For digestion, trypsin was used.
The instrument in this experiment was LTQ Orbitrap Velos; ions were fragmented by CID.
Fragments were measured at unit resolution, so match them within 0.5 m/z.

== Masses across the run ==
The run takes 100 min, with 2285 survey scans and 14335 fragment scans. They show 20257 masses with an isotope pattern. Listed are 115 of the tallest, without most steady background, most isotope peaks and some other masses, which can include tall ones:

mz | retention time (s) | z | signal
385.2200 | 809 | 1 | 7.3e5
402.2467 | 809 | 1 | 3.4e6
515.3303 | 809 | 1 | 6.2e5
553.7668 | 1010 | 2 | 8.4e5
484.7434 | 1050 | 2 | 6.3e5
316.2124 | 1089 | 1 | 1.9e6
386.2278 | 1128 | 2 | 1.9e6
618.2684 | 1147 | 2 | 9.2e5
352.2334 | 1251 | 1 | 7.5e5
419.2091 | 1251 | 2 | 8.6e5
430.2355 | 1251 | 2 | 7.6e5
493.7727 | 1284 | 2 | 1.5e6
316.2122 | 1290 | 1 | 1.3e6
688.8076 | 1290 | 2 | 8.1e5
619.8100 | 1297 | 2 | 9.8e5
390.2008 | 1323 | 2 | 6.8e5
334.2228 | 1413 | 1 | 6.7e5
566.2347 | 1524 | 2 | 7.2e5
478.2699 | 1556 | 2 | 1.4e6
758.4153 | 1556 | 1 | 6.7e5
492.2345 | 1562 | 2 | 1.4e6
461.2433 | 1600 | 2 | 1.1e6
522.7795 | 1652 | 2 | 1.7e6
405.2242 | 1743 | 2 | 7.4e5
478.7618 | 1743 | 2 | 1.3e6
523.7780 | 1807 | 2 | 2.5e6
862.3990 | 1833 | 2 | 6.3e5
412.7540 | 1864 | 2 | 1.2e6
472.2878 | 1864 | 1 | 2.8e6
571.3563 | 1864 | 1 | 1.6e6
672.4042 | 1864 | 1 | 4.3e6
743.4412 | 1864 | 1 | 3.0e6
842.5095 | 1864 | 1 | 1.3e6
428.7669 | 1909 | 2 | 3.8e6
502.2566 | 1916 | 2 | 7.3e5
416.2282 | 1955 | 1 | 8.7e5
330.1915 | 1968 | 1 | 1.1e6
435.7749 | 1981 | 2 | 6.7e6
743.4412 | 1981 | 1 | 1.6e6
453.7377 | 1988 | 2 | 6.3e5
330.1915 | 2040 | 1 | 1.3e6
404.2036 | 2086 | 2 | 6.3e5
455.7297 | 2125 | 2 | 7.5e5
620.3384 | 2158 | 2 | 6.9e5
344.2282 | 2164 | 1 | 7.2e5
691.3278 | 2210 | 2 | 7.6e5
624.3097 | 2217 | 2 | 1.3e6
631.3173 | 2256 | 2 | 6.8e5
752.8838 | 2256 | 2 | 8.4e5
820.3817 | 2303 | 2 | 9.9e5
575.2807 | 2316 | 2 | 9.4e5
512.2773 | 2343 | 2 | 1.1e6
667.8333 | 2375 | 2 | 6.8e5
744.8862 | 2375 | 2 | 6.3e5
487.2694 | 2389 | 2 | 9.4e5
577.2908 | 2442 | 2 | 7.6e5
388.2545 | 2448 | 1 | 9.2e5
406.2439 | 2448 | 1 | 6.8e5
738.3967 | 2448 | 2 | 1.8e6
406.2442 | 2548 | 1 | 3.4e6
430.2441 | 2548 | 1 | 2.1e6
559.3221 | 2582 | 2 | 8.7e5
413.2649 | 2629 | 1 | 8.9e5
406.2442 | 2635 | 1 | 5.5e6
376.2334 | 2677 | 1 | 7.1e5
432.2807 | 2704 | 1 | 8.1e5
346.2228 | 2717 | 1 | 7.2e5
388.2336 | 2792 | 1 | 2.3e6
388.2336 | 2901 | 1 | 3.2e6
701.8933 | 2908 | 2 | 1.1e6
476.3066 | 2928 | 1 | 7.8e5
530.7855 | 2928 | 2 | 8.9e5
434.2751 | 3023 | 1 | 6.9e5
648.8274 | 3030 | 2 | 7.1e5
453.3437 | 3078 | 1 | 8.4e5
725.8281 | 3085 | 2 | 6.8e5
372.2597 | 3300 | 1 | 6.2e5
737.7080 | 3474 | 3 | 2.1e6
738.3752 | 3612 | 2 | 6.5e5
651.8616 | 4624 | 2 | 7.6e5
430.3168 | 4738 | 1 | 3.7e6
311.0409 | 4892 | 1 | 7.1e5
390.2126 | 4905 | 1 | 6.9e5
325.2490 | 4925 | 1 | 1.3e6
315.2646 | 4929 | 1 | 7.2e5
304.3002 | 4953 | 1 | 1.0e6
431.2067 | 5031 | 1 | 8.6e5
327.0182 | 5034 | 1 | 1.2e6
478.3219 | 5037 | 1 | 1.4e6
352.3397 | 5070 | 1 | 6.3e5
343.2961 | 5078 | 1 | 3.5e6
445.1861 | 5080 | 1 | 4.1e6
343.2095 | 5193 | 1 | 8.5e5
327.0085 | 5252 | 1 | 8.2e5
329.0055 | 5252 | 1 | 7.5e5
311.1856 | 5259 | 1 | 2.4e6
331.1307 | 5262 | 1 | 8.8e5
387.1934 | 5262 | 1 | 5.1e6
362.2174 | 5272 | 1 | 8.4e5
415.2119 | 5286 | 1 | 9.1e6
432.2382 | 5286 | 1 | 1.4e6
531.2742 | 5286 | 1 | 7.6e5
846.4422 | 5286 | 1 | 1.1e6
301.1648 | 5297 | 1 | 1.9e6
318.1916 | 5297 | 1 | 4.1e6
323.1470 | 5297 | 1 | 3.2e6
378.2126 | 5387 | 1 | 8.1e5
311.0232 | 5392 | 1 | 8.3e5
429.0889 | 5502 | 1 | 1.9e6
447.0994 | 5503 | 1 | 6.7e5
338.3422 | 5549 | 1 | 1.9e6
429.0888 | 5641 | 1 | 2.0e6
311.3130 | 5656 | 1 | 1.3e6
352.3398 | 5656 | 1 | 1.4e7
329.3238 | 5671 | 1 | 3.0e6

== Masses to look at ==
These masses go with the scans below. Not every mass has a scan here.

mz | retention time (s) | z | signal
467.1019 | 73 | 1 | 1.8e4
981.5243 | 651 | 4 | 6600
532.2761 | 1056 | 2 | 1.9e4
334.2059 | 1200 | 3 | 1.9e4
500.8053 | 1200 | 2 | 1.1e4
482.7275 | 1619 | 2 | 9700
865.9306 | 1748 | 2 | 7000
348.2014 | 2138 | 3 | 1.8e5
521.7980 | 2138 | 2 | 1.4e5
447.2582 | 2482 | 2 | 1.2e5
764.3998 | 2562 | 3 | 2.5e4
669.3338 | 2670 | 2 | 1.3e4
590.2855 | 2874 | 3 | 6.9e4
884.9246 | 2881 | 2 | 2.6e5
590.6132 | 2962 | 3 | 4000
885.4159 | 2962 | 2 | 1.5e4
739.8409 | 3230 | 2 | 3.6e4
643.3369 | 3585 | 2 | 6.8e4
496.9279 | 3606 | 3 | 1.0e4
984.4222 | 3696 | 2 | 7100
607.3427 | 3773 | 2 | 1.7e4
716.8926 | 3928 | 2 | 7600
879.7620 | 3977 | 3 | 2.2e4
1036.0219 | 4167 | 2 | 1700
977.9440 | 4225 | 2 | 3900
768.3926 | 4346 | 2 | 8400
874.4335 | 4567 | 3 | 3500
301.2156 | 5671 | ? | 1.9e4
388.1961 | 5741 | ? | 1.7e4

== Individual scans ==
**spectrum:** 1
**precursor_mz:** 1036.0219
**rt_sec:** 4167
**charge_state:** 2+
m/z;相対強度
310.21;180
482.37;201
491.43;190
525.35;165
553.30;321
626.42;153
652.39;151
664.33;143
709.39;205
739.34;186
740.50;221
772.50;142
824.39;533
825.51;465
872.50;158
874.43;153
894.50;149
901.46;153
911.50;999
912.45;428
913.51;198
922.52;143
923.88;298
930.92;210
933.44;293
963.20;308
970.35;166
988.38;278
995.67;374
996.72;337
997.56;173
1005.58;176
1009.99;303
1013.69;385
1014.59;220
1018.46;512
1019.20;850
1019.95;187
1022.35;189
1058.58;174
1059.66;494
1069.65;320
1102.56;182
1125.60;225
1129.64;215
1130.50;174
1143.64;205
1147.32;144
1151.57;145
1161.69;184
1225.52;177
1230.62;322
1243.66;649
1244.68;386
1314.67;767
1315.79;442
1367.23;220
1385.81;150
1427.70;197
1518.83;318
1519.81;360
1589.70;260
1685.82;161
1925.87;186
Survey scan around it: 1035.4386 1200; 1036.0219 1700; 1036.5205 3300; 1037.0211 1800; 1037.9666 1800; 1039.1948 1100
Shortlist:
* TLTAQELANAFSN[+0.9840]GVATAYK	confident, 98%
Peak assignments:
310.21: y2
482.37: y4
553.30: y5
626.42: b6-H2O
652.39: y6
709.39: y7
739.34: b7-H2O
740.50: b7-NH3
824.39: y8
894.50: y9-NH3
911.50: y9
912.45: y9 iso1
1013.69: b10
1014.59: b10 iso1
1058.58: y10
1129.64: y11
1130.50: y11 iso1
1143.64: b11-NH3
1230.62: b12-NH3
1243.66: y12
1244.68: y12 iso1
1314.67: y13
1315.79: y13 iso1
1427.70: y14
1518.83: b15
1519.81: b15 iso1
1589.70: b16

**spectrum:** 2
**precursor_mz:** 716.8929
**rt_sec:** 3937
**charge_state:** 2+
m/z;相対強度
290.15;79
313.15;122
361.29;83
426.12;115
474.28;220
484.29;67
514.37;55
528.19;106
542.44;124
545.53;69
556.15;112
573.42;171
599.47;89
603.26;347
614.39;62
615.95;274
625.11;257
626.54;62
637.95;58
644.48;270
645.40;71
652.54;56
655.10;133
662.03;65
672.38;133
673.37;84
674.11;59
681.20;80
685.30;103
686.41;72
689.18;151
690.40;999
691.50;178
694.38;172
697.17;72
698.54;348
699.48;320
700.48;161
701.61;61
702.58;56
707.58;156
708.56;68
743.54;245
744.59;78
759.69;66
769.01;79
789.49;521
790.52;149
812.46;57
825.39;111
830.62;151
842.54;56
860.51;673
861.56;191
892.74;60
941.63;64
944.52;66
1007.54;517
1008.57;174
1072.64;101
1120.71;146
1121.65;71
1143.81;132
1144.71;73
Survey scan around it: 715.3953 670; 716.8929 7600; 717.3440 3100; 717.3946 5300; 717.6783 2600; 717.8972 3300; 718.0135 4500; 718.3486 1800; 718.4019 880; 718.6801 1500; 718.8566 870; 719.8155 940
Shortlist:
* LAQLFAVSELADR	confident, 99%
Peak assignments:
290.15: y2
313.15: b3
361.29: y3
474.28: y4
545.53: a5
573.42: b5
603.26: y5
625.11: y11++
626.54: b6-H2O
644.48: b6
645.40: b6 iso1
672.38: y6-H2O
690.40: y6
691.50: y6 iso1
743.54: b7
744.59: b7 iso1
789.49: y7
790.52: y7 iso1
812.46: b8-H2O
830.62: b8
842.54: y8-H2O
860.51: y8
861.56: y8 iso1
941.63: b9-H2O
1007.54: y9
1008.57: y9 iso1
1072.64: b10
1120.71: y10
1121.65: y10 iso1
1143.81: b11
1144.71: b11 iso1

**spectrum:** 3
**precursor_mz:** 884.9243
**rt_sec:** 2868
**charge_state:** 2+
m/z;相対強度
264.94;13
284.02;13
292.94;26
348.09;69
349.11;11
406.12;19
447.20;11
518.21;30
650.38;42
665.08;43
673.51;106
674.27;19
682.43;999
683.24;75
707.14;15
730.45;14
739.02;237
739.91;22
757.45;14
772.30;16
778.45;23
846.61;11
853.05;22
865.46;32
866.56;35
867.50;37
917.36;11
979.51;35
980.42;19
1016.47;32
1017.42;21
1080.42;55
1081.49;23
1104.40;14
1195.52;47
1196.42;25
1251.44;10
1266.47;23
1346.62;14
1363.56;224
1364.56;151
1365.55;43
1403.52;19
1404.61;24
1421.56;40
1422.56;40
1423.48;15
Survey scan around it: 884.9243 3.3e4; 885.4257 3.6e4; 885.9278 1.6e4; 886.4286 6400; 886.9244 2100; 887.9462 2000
Shortlist:
* EYLPADTNSLM[+15.9949]AVSNK	confident, 99%
Peak assignments:
292.94: b2
348.09: y3
406.12: b3
447.20: y4
518.21: y5
673.51: y13-H2O++
682.43: y13++
739.02: y14++
772.30: b7-H2O
778.45: y7
865.46: y8
979.51: y9
980.42: y9 iso1
1080.42: y10
1081.49: y10 iso1
1104.40: b10
1195.52: y11
1196.42: y11 iso1
1251.44: b11
1266.47: y12
1363.56: y13
1364.56: y13 iso1
1403.52: b13-H2O
1404.61: b13-NH3
1421.56: b13
1422.56: b13 iso1

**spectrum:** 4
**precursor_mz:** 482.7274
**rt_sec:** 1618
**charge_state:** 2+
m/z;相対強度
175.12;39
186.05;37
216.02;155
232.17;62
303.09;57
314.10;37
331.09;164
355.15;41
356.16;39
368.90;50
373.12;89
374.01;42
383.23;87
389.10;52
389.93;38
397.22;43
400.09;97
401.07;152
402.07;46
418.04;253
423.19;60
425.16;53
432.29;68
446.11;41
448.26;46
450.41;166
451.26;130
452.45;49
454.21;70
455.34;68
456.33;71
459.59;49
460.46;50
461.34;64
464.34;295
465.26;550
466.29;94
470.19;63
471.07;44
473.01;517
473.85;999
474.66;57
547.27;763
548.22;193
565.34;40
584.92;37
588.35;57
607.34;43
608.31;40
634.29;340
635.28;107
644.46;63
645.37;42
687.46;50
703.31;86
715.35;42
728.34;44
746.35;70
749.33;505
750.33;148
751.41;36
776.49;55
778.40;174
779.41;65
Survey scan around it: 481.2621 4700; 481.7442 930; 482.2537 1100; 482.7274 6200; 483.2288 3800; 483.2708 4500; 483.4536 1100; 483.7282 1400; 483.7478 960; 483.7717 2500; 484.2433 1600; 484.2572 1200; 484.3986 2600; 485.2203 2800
Shortlist:
* TNDSPFAGR	confident, 99%
Peak assignments:
175.12: y1
216.02: b2
232.17: y2
314.10: b3-NH3
331.09: b3
400.09: b4-H2O
401.07: b4-NH3
402.07: b4-NH3 iso1
418.04: b4
450.41: y4
473.85: parent-H2O++
547.27: y5
548.22: y5 iso1
634.29: y6
635.28: y6 iso1
715.35: b7-H2O
749.33: y7
750.33: y7 iso1

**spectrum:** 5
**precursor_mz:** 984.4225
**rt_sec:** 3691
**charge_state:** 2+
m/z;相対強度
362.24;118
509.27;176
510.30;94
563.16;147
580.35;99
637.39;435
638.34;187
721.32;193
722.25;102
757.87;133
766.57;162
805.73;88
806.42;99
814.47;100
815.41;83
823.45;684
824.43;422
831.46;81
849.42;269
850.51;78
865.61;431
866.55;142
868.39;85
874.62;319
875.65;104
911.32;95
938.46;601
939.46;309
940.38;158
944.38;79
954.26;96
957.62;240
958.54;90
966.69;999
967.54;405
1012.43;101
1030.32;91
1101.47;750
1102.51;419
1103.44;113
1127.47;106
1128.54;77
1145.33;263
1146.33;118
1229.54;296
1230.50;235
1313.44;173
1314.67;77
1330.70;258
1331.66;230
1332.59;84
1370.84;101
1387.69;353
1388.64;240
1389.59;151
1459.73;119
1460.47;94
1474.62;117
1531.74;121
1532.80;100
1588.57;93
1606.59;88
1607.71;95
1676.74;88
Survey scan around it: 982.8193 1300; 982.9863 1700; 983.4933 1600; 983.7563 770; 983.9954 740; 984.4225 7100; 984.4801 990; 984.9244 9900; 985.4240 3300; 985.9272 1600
Shortlist:
* GYTDGSGTQYDWGAFSAGK	confident, 99%
Peak assignments:
362.24: y4
509.27: y5
563.16: b6-H2O
580.35: y6
637.39: y7
721.32: b8-H2O
722.25: b8-H2O iso1
766.57: y15++
806.42: y8-NH3
823.45: y8
824.43: y8 iso1
849.42: b9-H2O
865.61: y17-H2O++
874.62: y17++
938.46: y9
939.46: y9 iso1
1012.43: b10-H2O
1030.32: b10
1101.47: y10
1102.51: y10 iso1
1127.47: b11-H2O
1145.33: b11
1146.33: b11 iso1
1229.54: y11
1230.50: y11 iso1
1330.70: y12
1387.69: y13
1459.73: b14
1474.62: y14
1531.74: y15
1532.80: y15 iso1
1588.57: b15-H2O
1606.59: b15
1607.71: b15 iso1
1676.74: b16-NH3

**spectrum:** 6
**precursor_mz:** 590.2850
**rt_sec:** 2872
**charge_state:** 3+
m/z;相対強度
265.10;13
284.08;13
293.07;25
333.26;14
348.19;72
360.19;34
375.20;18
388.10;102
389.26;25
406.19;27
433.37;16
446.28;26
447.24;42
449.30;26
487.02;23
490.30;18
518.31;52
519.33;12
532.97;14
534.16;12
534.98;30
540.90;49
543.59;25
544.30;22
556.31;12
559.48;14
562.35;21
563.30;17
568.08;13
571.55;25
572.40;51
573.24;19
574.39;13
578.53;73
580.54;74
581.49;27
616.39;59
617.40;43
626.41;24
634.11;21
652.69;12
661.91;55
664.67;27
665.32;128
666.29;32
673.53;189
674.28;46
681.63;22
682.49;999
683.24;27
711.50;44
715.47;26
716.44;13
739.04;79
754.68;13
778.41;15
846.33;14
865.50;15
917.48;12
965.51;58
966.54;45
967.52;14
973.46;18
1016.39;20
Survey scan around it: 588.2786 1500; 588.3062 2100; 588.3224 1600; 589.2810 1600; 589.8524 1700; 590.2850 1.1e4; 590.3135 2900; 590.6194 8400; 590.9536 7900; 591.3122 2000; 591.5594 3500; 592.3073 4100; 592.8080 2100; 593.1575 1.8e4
Same neutral mass as scan 3, at another charge and at about the same time. The peaks in common include scan 3's b2, b3, y3, y4, y5, y13++ and y14++.
Shortlist:
* EYLPADTNSLM[+15.9949]AVSNK	confident, 99%
Peak assignments:
293.07: b2
348.19: y3
388.10: b3-H2O
389.26: b3-H2O iso1
406.19: b3
447.24: y4
518.31: y5
519.33: y5 iso1
540.90: y10++
626.41: b11++
661.91: b12++
665.32: y6
666.29: y6 iso1
673.53: y13-H2O++
682.49: y13++
711.50: b13++
739.04: y14++

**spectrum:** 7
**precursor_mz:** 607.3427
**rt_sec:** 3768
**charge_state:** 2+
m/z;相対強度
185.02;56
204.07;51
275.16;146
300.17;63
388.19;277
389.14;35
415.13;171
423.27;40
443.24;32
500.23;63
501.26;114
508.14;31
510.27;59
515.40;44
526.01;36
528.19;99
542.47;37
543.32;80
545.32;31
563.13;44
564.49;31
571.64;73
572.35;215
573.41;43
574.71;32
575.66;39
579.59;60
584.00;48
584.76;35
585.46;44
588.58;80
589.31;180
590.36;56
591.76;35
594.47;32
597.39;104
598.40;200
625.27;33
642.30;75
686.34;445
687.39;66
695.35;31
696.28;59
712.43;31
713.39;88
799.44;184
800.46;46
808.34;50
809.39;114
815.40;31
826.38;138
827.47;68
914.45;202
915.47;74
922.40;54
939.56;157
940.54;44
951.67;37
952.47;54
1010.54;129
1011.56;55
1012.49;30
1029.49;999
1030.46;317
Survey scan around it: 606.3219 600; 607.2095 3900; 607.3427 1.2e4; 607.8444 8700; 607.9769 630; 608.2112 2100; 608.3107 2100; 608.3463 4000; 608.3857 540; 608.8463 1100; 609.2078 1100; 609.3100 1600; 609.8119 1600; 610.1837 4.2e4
Shortlist:
* AIDDLNAIIAGK	confident, 99%
Peak assignments:
185.02: b2
204.07: y2
275.16: y3
300.17: b3
388.19: y4
389.14: y4 iso1
415.13: b4
500.23: a5
501.26: y5
510.27: b5-H2O
528.19: b5
572.35: y6
573.41: y6 iso1
598.40: parent-H2O++
625.27: b6-NH3
642.30: b6
686.34: y7
687.39: y7 iso1
695.35: b7-H2O
696.28: b7-NH3
713.39: b7
799.44: y8
800.46: y8 iso1
808.34: b8-H2O
809.39: b8-NH3
826.38: b8
827.47: b8 iso1
914.45: y9
915.47: y9 iso1
922.40: b9-NH3
939.56: b9
940.54: b9 iso1
1010.54: b10
1029.49: y10
1030.46: y10 iso1

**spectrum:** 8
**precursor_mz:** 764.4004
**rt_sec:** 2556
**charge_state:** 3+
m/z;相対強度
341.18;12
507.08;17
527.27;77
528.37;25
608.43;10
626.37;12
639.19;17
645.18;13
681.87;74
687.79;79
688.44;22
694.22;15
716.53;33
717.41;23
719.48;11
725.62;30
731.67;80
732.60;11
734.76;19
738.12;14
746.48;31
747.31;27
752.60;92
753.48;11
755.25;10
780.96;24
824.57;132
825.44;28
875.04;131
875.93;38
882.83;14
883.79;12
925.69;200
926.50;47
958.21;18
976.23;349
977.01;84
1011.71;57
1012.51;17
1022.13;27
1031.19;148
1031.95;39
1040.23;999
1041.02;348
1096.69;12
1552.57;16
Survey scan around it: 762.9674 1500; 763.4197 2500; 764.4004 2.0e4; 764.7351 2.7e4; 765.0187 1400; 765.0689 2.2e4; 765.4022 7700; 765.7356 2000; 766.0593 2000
Shortlist:
* VIGATTTSEYQQIEKDPALAR	confident, 99%
Peak assignments:
527.27: y5
528.37: y5 iso1
716.53: y12++
752.60: b14-H2O++ or y7-H2O
780.96: y13++
824.57: y14++
875.04: y15++
925.69: y16++
976.23: y17++
1011.71: y18++
1031.19: y19-H2O++
1040.23: y19++

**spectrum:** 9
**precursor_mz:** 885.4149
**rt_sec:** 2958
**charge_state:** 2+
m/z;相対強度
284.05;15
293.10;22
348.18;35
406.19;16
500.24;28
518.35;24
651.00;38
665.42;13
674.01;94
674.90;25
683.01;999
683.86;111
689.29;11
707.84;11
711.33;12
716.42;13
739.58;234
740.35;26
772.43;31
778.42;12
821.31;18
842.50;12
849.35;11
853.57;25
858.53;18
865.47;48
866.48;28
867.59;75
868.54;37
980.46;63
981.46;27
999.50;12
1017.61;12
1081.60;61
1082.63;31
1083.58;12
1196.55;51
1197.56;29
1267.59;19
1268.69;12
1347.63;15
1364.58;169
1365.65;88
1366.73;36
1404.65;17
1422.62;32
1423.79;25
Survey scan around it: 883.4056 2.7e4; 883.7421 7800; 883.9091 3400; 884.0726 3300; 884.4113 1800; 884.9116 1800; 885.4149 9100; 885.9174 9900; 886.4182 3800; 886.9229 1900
Against scan 3, this peptide measures about 0.98 Da heavier. Shared peaks include scan 3's b2, b3, y3, y5, y7 and y8.
Shortlist:
* EYLPADTN[+0.9840]SLM[+15.9949]AVSNK	fairly confident, 95%
Peak assignments:
293.10: b2
348.18: y3
406.19: b3
500.24: y5-H2O
518.35: y5
674.01: y13-H2O++
683.01: y13++
689.29: b6
739.58: y14++
772.43: b7-H2O
778.42: y7
865.47: y8
866.48: y8 iso1
980.46: y9
981.46: y9 iso1
1081.60: y10
1082.63: y10 iso1
1196.55: y11
1197.56: y11 iso1
1364.58: y13
1365.65: y13 iso1
1404.65: b13-H2O
1422.62: b13
1423.79: b13 iso1

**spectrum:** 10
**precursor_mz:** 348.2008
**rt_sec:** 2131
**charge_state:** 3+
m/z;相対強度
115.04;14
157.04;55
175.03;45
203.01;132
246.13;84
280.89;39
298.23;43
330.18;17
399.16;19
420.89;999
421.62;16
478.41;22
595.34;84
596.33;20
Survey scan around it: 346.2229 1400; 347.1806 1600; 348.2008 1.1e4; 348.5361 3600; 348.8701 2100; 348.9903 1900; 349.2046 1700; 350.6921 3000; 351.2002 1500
Shortlist:
* SDPLRLDVK	fairly confident, 90%
Peak assignments:
175.03: a2
203.01: b2
246.13: y2
280.89: y7+++
420.89: y7++
478.41: y8++

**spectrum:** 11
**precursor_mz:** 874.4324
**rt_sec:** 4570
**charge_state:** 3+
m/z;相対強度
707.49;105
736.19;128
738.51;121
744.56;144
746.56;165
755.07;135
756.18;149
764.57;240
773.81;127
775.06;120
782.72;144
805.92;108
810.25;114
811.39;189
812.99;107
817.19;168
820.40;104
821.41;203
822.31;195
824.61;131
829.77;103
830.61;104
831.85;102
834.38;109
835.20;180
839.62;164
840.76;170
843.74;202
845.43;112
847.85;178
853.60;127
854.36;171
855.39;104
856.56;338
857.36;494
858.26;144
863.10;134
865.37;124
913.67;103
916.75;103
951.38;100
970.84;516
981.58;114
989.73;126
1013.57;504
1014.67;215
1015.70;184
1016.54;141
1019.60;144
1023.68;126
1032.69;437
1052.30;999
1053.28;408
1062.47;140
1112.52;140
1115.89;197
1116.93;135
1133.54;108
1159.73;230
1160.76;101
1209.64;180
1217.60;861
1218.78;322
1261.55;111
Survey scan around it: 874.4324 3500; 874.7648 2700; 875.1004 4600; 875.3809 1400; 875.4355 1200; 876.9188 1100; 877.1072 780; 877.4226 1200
Shortlist:
* TSDSQYDALITSNLVPMYEAFKK	fairly confident, 90%
Peak assignments:
764.57: y13++
853.60: b16++
970.84: y17++
1013.57: y8
1014.67: y8 iso1
1052.30: y18++
1112.52: y9
1159.73: y20++
1217.60: y21++

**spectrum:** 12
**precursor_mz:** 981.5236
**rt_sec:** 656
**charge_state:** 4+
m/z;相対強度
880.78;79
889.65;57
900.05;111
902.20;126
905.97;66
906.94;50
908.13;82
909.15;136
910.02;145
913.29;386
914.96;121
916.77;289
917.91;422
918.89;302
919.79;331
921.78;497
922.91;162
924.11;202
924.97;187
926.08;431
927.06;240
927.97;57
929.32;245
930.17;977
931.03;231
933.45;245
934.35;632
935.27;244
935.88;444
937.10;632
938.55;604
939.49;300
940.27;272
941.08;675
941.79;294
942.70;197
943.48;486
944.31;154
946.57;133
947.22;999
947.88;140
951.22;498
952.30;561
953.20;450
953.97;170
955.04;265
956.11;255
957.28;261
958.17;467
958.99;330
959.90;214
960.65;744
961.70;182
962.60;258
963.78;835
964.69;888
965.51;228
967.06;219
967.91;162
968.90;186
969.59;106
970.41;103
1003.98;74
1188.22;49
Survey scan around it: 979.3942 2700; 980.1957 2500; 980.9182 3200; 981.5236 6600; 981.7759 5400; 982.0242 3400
Shortlist: unknown

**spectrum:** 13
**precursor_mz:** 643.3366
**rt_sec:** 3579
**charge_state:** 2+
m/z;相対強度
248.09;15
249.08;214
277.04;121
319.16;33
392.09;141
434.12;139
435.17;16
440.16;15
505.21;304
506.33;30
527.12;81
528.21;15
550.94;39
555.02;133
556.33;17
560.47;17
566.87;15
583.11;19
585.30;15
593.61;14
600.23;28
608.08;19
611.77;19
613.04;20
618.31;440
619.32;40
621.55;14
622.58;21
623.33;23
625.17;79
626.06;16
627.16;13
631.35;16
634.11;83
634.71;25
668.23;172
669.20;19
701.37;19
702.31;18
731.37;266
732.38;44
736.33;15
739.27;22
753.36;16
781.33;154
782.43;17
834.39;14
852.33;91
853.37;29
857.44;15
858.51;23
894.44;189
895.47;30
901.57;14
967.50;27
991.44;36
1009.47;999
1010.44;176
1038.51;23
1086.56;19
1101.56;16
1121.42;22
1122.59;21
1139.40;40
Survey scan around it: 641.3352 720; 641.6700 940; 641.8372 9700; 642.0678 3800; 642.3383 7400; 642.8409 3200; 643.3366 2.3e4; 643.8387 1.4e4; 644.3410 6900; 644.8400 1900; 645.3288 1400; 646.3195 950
Shortlist:
* YIDYLLADATK	confident, 99%
Peak assignments:
248.09: y2
249.08: a2
277.04: b2
319.16: y3
392.09: b3
434.12: y4
435.17: y4 iso1
505.21: y5
506.33: y5 iso1
527.12: a4
555.02: b4
600.23: y6-H2O
618.31: y6
619.32: y6 iso1
634.11: parent-H2O++
668.23: b5
669.20: b5 iso1
731.37: y7
732.38: y7 iso1
781.33: b6
782.43: b6 iso1
852.33: b7
853.37: b7 iso1
894.44: y8
895.47: y8 iso1
967.50: b8
991.44: y9-H2O
1009.47: y9
1010.44: y9 iso1
1038.51: b9
1121.42: b10-H2O
1139.40: b10

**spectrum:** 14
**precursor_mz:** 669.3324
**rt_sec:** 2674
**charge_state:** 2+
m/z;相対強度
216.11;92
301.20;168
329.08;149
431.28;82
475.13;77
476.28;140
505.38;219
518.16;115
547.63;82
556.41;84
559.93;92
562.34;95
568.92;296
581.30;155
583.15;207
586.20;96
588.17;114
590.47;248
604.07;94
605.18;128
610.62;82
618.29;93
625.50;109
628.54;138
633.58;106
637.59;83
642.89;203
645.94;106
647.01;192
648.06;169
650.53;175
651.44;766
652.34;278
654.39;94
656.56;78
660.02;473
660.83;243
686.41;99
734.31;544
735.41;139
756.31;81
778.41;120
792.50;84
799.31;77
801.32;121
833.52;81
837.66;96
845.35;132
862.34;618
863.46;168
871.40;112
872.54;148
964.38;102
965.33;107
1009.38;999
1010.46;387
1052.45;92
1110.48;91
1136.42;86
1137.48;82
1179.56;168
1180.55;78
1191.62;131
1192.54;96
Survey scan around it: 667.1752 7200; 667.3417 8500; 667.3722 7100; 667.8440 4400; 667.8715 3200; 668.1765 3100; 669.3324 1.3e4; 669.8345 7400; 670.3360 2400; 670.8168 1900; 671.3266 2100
Shortlist:
* SAGLFQSEEEIK	confident, 99%
Peak assignments:
216.11: b3
301.20: a4
329.08: b4
475.13: b9++
476.28: b5
505.38: y8++
518.16: y4
586.20: b6-H2O
590.47: y10++
660.02: parent-H2O++
734.31: y6
735.41: y6 iso1
845.35: y7-NH3
862.34: y7
863.46: y7 iso1
1009.38: y8
1010.46: y8 iso1
1179.56: y10
1180.55: y10 iso1
1191.62: b11
1192.54: b11 iso1

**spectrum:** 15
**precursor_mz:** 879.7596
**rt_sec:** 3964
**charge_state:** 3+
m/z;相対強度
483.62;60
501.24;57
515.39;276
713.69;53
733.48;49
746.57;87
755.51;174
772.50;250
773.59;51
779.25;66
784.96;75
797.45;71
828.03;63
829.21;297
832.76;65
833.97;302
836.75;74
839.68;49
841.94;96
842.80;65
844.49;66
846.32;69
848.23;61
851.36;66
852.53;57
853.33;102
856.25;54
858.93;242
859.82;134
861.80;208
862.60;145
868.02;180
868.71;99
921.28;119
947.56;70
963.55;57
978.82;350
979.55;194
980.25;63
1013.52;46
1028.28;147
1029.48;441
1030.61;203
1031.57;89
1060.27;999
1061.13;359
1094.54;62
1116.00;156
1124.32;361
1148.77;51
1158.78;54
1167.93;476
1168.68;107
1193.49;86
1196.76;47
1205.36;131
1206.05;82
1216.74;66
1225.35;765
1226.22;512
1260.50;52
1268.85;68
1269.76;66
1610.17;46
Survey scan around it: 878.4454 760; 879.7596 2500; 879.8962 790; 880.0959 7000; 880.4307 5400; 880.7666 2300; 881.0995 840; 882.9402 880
Against scan 11, this peptide measures about 15.98 Da heavier. Recurring here: scan 11's b16++. Shifted by that mass, divided by the ion's charge: that scan's y8 to 1029.48, y13++ to 772.50, y17++ to 978.82, y18++ to 1060.27, y20++ to 1167.93.
Shortlist:
* TSDSQYDALITSNLVPM[+15.9949]YEAFKK	confident, 99%
Peak assignments:
501.24: b5-H2O
515.39: y8++ or y13+++
746.57: b14-H2O++
755.51: b14++
772.50: y13++
779.25: b7-H2O
797.45: b7
829.21: y14++
844.49: b16-H2O++
846.32: y22+++
851.36: b8-NH3
853.33: b16++
921.28: y16++
963.55: b9-H2O
978.82: y17++
1029.48: y8
1030.61: y8 iso1
1060.27: y18++
1094.54: b10
1124.32: y19++
1167.93: y20++
1225.35: y21++
1268.85: y22++

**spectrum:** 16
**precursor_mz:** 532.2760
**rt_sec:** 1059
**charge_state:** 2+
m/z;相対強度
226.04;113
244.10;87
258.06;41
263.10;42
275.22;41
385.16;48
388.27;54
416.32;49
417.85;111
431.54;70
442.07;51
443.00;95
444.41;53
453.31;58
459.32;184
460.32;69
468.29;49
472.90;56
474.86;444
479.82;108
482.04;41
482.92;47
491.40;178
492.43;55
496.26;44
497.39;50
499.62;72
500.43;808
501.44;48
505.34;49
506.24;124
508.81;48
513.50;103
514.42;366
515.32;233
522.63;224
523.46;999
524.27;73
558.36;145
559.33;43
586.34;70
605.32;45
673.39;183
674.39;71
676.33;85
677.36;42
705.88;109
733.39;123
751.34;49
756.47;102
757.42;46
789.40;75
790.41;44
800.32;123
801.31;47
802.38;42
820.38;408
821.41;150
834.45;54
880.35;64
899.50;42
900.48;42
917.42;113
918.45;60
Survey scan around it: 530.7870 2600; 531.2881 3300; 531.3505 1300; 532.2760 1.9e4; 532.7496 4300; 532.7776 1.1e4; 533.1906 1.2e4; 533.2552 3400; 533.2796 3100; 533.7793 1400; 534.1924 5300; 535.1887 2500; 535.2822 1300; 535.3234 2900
Shortlist:
* DKM[+15.9949]DVALQK	confident, 99%
Peak assignments:
226.04: b2-H2O
244.10: b2
275.22: y2
388.27: y3
459.32: y4
460.32: y4 iso1
474.86: y8++
506.24: b4
523.46: parent-H2O++
558.36: y5
559.33: y5 iso1
605.32: b5
673.39: y6
674.39: y6 iso1
676.33: b6
677.36: b6 iso1
789.40: b7
790.41: b7 iso1
820.38: y7
821.41: y7 iso1
899.50: b8-H2O
900.48: b8-NH3
917.42: b8
918.45: b8 iso1

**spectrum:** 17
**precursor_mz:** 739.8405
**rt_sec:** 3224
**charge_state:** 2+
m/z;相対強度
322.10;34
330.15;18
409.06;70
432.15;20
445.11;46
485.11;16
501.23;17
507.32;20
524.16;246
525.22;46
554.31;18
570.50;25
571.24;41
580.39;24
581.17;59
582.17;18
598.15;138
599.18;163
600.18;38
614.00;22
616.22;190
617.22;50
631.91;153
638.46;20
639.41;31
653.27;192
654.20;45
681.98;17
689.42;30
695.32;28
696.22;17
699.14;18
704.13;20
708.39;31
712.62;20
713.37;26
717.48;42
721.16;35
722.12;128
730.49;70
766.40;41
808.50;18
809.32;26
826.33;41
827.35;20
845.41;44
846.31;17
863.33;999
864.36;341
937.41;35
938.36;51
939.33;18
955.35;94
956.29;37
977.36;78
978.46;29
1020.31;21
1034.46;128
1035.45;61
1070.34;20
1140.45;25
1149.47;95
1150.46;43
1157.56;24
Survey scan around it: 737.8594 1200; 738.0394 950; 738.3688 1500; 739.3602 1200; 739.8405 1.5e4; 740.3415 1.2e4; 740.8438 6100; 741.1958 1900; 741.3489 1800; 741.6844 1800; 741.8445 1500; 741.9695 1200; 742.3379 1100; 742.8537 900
Shortlist:
* TDLDGNPIEN[+0.9840]SFR	confident, 98%
Peak assignments:
322.10: y2
409.06: y3
445.11: b4
524.16: y4
525.22: y4 iso1
598.15: b6-H2O
599.18: b6-NH3
600.18: b6-NH3 iso1
616.22: b6
617.22: b6 iso1
631.91: y11++
653.27: y5
654.20: y5 iso1
689.42: y12++
695.32: b7-H2O
713.37: b7
766.40: y6
809.32: b8-NH3
826.33: b8
827.35: b8 iso1
845.41: y7-H2O
863.33: y7
864.36: y7 iso1
937.41: b9-H2O
938.36: b9-NH3
939.33: b9-NH3 iso1
955.35: b9
956.29: b9 iso1
977.36: y8
978.46: y8 iso1
1034.46: y9
1035.45: y9 iso1
1070.34: b10
1140.45: b11-NH3
1149.47: y10
1150.46: y10 iso1
1157.56: b11

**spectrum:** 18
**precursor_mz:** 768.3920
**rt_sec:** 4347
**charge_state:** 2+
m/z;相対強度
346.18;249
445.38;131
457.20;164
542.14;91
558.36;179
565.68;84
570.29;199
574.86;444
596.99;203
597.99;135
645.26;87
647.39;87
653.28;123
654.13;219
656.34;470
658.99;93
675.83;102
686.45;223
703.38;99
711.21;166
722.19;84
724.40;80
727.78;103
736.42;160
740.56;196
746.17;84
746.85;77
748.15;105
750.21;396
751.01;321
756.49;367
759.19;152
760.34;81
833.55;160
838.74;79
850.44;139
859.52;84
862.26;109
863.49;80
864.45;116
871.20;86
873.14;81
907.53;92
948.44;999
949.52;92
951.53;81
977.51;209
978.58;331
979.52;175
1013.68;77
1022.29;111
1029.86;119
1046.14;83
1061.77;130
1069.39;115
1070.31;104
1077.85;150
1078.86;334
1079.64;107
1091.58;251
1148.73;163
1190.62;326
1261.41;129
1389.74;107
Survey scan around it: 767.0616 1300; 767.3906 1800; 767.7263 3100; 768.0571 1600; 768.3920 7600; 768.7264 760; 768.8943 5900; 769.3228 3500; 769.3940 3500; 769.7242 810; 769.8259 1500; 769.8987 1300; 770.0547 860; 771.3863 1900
Shortlist:
* [-17.0265]-QLYSLDM[+15.9949]GALVAGAK	confident, 99%
Peak assignments:
346.18: y4
445.38: y5
457.20: b4-H2O
558.36: y6
570.29: b5-H2O
574.86: y12++
656.34: y13++
686.45: y8
703.38: b6
833.55: y9
850.44: b7
907.53: b8
948.44: y10
949.52: y10 iso1
978.58: b9
979.52: b9 iso1
1061.77: y11
1091.58: b10
1148.73: y12
1190.62: b11
1389.74: b14

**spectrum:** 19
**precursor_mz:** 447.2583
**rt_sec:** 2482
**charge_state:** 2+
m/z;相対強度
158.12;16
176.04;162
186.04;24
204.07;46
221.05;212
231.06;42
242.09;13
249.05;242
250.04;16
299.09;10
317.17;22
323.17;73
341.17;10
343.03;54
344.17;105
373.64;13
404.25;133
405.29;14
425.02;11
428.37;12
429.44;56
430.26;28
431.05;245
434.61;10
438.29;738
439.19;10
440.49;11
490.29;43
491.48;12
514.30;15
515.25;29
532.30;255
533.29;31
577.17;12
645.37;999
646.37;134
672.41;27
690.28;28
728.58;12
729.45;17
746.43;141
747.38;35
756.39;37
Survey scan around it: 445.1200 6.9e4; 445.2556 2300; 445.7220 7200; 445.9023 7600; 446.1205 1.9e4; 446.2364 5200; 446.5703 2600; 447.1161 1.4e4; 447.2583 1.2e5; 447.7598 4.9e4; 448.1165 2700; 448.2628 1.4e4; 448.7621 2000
Shortlist:
* FTIQSLGK	confident, 99%
Peak assignments:
186.04: y2-H2O
204.07: y2
221.05: a2
231.06: b2-H2O
249.05: b2
317.17: y3
323.17: y6++
344.17: b3-H2O
404.25: y4
405.29: y4 iso1
438.29: parent-H2O++
490.29: b4
491.48: b4 iso1
515.25: y5-NH3
532.30: y5
533.29: y5 iso1
645.37: y6
646.37: y6 iso1
672.41: b6-H2O
690.28: b6
746.43: y7
747.38: b7

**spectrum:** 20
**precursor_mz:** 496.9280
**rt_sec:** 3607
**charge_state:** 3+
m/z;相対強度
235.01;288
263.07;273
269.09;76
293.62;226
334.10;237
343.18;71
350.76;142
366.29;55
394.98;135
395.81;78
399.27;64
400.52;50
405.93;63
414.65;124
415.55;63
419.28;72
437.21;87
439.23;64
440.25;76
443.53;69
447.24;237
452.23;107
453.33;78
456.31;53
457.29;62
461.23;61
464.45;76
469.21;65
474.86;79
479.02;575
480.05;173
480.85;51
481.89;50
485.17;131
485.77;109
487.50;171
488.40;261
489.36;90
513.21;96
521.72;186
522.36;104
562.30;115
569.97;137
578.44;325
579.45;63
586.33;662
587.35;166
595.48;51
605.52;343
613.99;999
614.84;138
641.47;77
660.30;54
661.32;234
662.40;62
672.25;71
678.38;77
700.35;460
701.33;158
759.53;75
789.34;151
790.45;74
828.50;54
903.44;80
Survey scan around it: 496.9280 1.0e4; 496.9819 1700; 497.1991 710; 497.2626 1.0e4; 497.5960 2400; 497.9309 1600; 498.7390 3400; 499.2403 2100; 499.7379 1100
Shortlist:
* DFAIDVQNPGSVVK	confident, 99%
Peak assignments:
235.01: a2
263.07: b2
293.62: y6++
334.10: b3
350.76: y7++
414.65: y8++
447.24: b4
452.23: b8++
464.45: y9++
521.72: y10++
562.30: b5
578.44: y11++
586.33: y6
587.35: y6 iso1
613.99: y12++
661.32: b6
662.40: b6 iso1
700.35: y7
701.33: y7 iso1
789.34: b7
790.45: b7 iso1
828.50: y8
903.44: b8

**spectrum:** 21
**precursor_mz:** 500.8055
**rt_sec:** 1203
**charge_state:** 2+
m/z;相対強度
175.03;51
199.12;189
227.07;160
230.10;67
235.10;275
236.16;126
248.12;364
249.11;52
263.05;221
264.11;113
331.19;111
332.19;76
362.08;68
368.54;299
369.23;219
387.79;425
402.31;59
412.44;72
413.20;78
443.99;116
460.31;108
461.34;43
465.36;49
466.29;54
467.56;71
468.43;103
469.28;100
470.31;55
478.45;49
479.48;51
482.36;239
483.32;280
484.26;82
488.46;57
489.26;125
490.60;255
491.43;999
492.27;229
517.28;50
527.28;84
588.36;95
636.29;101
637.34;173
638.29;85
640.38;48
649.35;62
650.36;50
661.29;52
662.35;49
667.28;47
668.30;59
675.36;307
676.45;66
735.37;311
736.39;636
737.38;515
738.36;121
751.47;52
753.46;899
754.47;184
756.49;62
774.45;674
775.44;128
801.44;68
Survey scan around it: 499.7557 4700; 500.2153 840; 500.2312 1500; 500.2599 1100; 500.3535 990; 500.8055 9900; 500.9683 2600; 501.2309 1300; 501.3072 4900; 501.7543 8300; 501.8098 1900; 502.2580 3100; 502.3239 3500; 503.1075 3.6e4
Shortlist:
* LIVSKPDTK	confident, 99%
Peak assignments:
199.12: a2
227.07: b2
230.10: y2-H2O
248.12: y2
387.79: y7++
413.20: b4
460.31: y4
461.34: y4 iso1
491.43: parent-H2O++
588.36: y5
675.36: y6
676.45: y6 iso1
735.37: b7-H2O
736.39: b7-NH3
753.46: b7
754.47: b7 iso1
756.49: y7-H2O
774.45: y7
775.44: y7 iso1

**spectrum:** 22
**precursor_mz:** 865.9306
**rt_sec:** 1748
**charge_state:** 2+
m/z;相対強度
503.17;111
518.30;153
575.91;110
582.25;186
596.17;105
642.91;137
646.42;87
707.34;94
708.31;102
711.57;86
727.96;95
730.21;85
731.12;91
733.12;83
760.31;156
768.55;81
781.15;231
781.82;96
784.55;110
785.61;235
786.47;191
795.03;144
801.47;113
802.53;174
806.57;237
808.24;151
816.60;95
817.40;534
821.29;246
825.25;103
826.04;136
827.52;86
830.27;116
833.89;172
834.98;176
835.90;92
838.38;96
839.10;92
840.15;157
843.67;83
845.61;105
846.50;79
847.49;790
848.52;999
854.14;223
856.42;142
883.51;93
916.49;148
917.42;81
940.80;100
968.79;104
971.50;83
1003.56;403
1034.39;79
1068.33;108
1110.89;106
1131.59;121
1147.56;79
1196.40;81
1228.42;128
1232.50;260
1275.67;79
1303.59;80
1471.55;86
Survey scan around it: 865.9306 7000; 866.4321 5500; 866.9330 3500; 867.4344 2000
Shortlist:
* AVEGAATQSVGNQEEIK	confident, 99%
Peak assignments:
518.30: y4
582.25: b7-H2O
646.42: y5
760.31: y6
817.40: y7
916.49: y8
917.42: y8 iso1
971.50: b11
1003.56: y9
1131.59: y10
1232.50: y11
1303.59: y12

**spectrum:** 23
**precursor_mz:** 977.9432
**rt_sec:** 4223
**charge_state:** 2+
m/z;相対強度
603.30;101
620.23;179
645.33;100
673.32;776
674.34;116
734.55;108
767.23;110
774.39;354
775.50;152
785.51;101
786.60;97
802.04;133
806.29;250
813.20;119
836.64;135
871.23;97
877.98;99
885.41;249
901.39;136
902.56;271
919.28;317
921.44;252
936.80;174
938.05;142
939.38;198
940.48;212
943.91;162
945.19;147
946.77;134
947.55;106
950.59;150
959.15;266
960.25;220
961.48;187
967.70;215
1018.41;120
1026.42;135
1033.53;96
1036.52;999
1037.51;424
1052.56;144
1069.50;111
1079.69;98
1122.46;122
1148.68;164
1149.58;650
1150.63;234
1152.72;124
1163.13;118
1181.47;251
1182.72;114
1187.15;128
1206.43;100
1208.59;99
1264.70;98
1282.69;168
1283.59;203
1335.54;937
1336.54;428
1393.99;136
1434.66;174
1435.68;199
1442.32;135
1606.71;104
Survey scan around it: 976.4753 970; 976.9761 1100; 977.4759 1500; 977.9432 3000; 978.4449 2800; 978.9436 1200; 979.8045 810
Shortlist:
* GQYGDVWIDFTPNEEGK	confident, 99%
Peak assignments:
603.30: b6-NH3
620.23: b6
673.32: y6
674.34: y6 iso1
774.39: y7
806.29: b7
885.41: y15++
901.39: b8-H2O
919.28: b8
921.44: y8
1018.41: y9-H2O
1036.52: y9
1037.51: y9 iso1
1149.58: y10
1150.63: y10 iso1
1181.47: b10
1282.69: b11
1335.54: y11
1336.54: y11 iso1
1434.66: y12
1606.71: y14

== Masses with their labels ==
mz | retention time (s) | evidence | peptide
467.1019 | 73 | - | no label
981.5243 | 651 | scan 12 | no label
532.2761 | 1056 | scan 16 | DKM[+15.9949]DVALQK
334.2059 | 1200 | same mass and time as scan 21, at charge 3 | LIVSKPDTK
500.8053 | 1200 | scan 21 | LIVSKPDTK
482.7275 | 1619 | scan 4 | TNDSPFAGR
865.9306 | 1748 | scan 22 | AVEGAATQSVGNQEEIK
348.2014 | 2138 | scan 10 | SDPLRLDVK
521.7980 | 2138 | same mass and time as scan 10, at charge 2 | SDPLRLDVK
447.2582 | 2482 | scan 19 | FTIQSLGK
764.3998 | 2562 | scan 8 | VIGATTTSEYQQIEKDPALAR
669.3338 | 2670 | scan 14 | SAGLFQSEEEIK
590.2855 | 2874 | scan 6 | EYLPADTNSLM[+15.9949]AVSNK
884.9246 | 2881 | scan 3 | EYLPADTNSLM[+15.9949]AVSNK
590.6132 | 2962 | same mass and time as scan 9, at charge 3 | EYLPADTN[+0.9840]SLM[+15.9949]AVSNK
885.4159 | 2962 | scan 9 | EYLPADTN[+0.9840]SLM[+15.9949]AVSNK
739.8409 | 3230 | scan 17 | TDLDGNPIEN[+0.9840]SFR
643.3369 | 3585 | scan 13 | YIDYLLADATK
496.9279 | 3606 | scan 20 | DFAIDVQNPGSVVK
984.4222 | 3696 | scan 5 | GYTDGSGTQYDWGAFSAGK
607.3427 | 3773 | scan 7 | AIDDLNAIIAGK
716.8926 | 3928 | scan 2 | LAQLFAVSELADR
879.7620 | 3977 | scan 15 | TSDSQYDALITSNLVPM[+15.9949]YEAFKK
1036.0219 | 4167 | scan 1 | TLTAQELANAFSN[+0.9840]GVATAYK
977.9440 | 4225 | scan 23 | GQYGDVWIDFTPNEEGK
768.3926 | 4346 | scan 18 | [-17.0265]-QLYSLDM[+15.9949]GALVAGAK
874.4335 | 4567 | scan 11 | TSDSQYDALITSNLVPMYEAFKK
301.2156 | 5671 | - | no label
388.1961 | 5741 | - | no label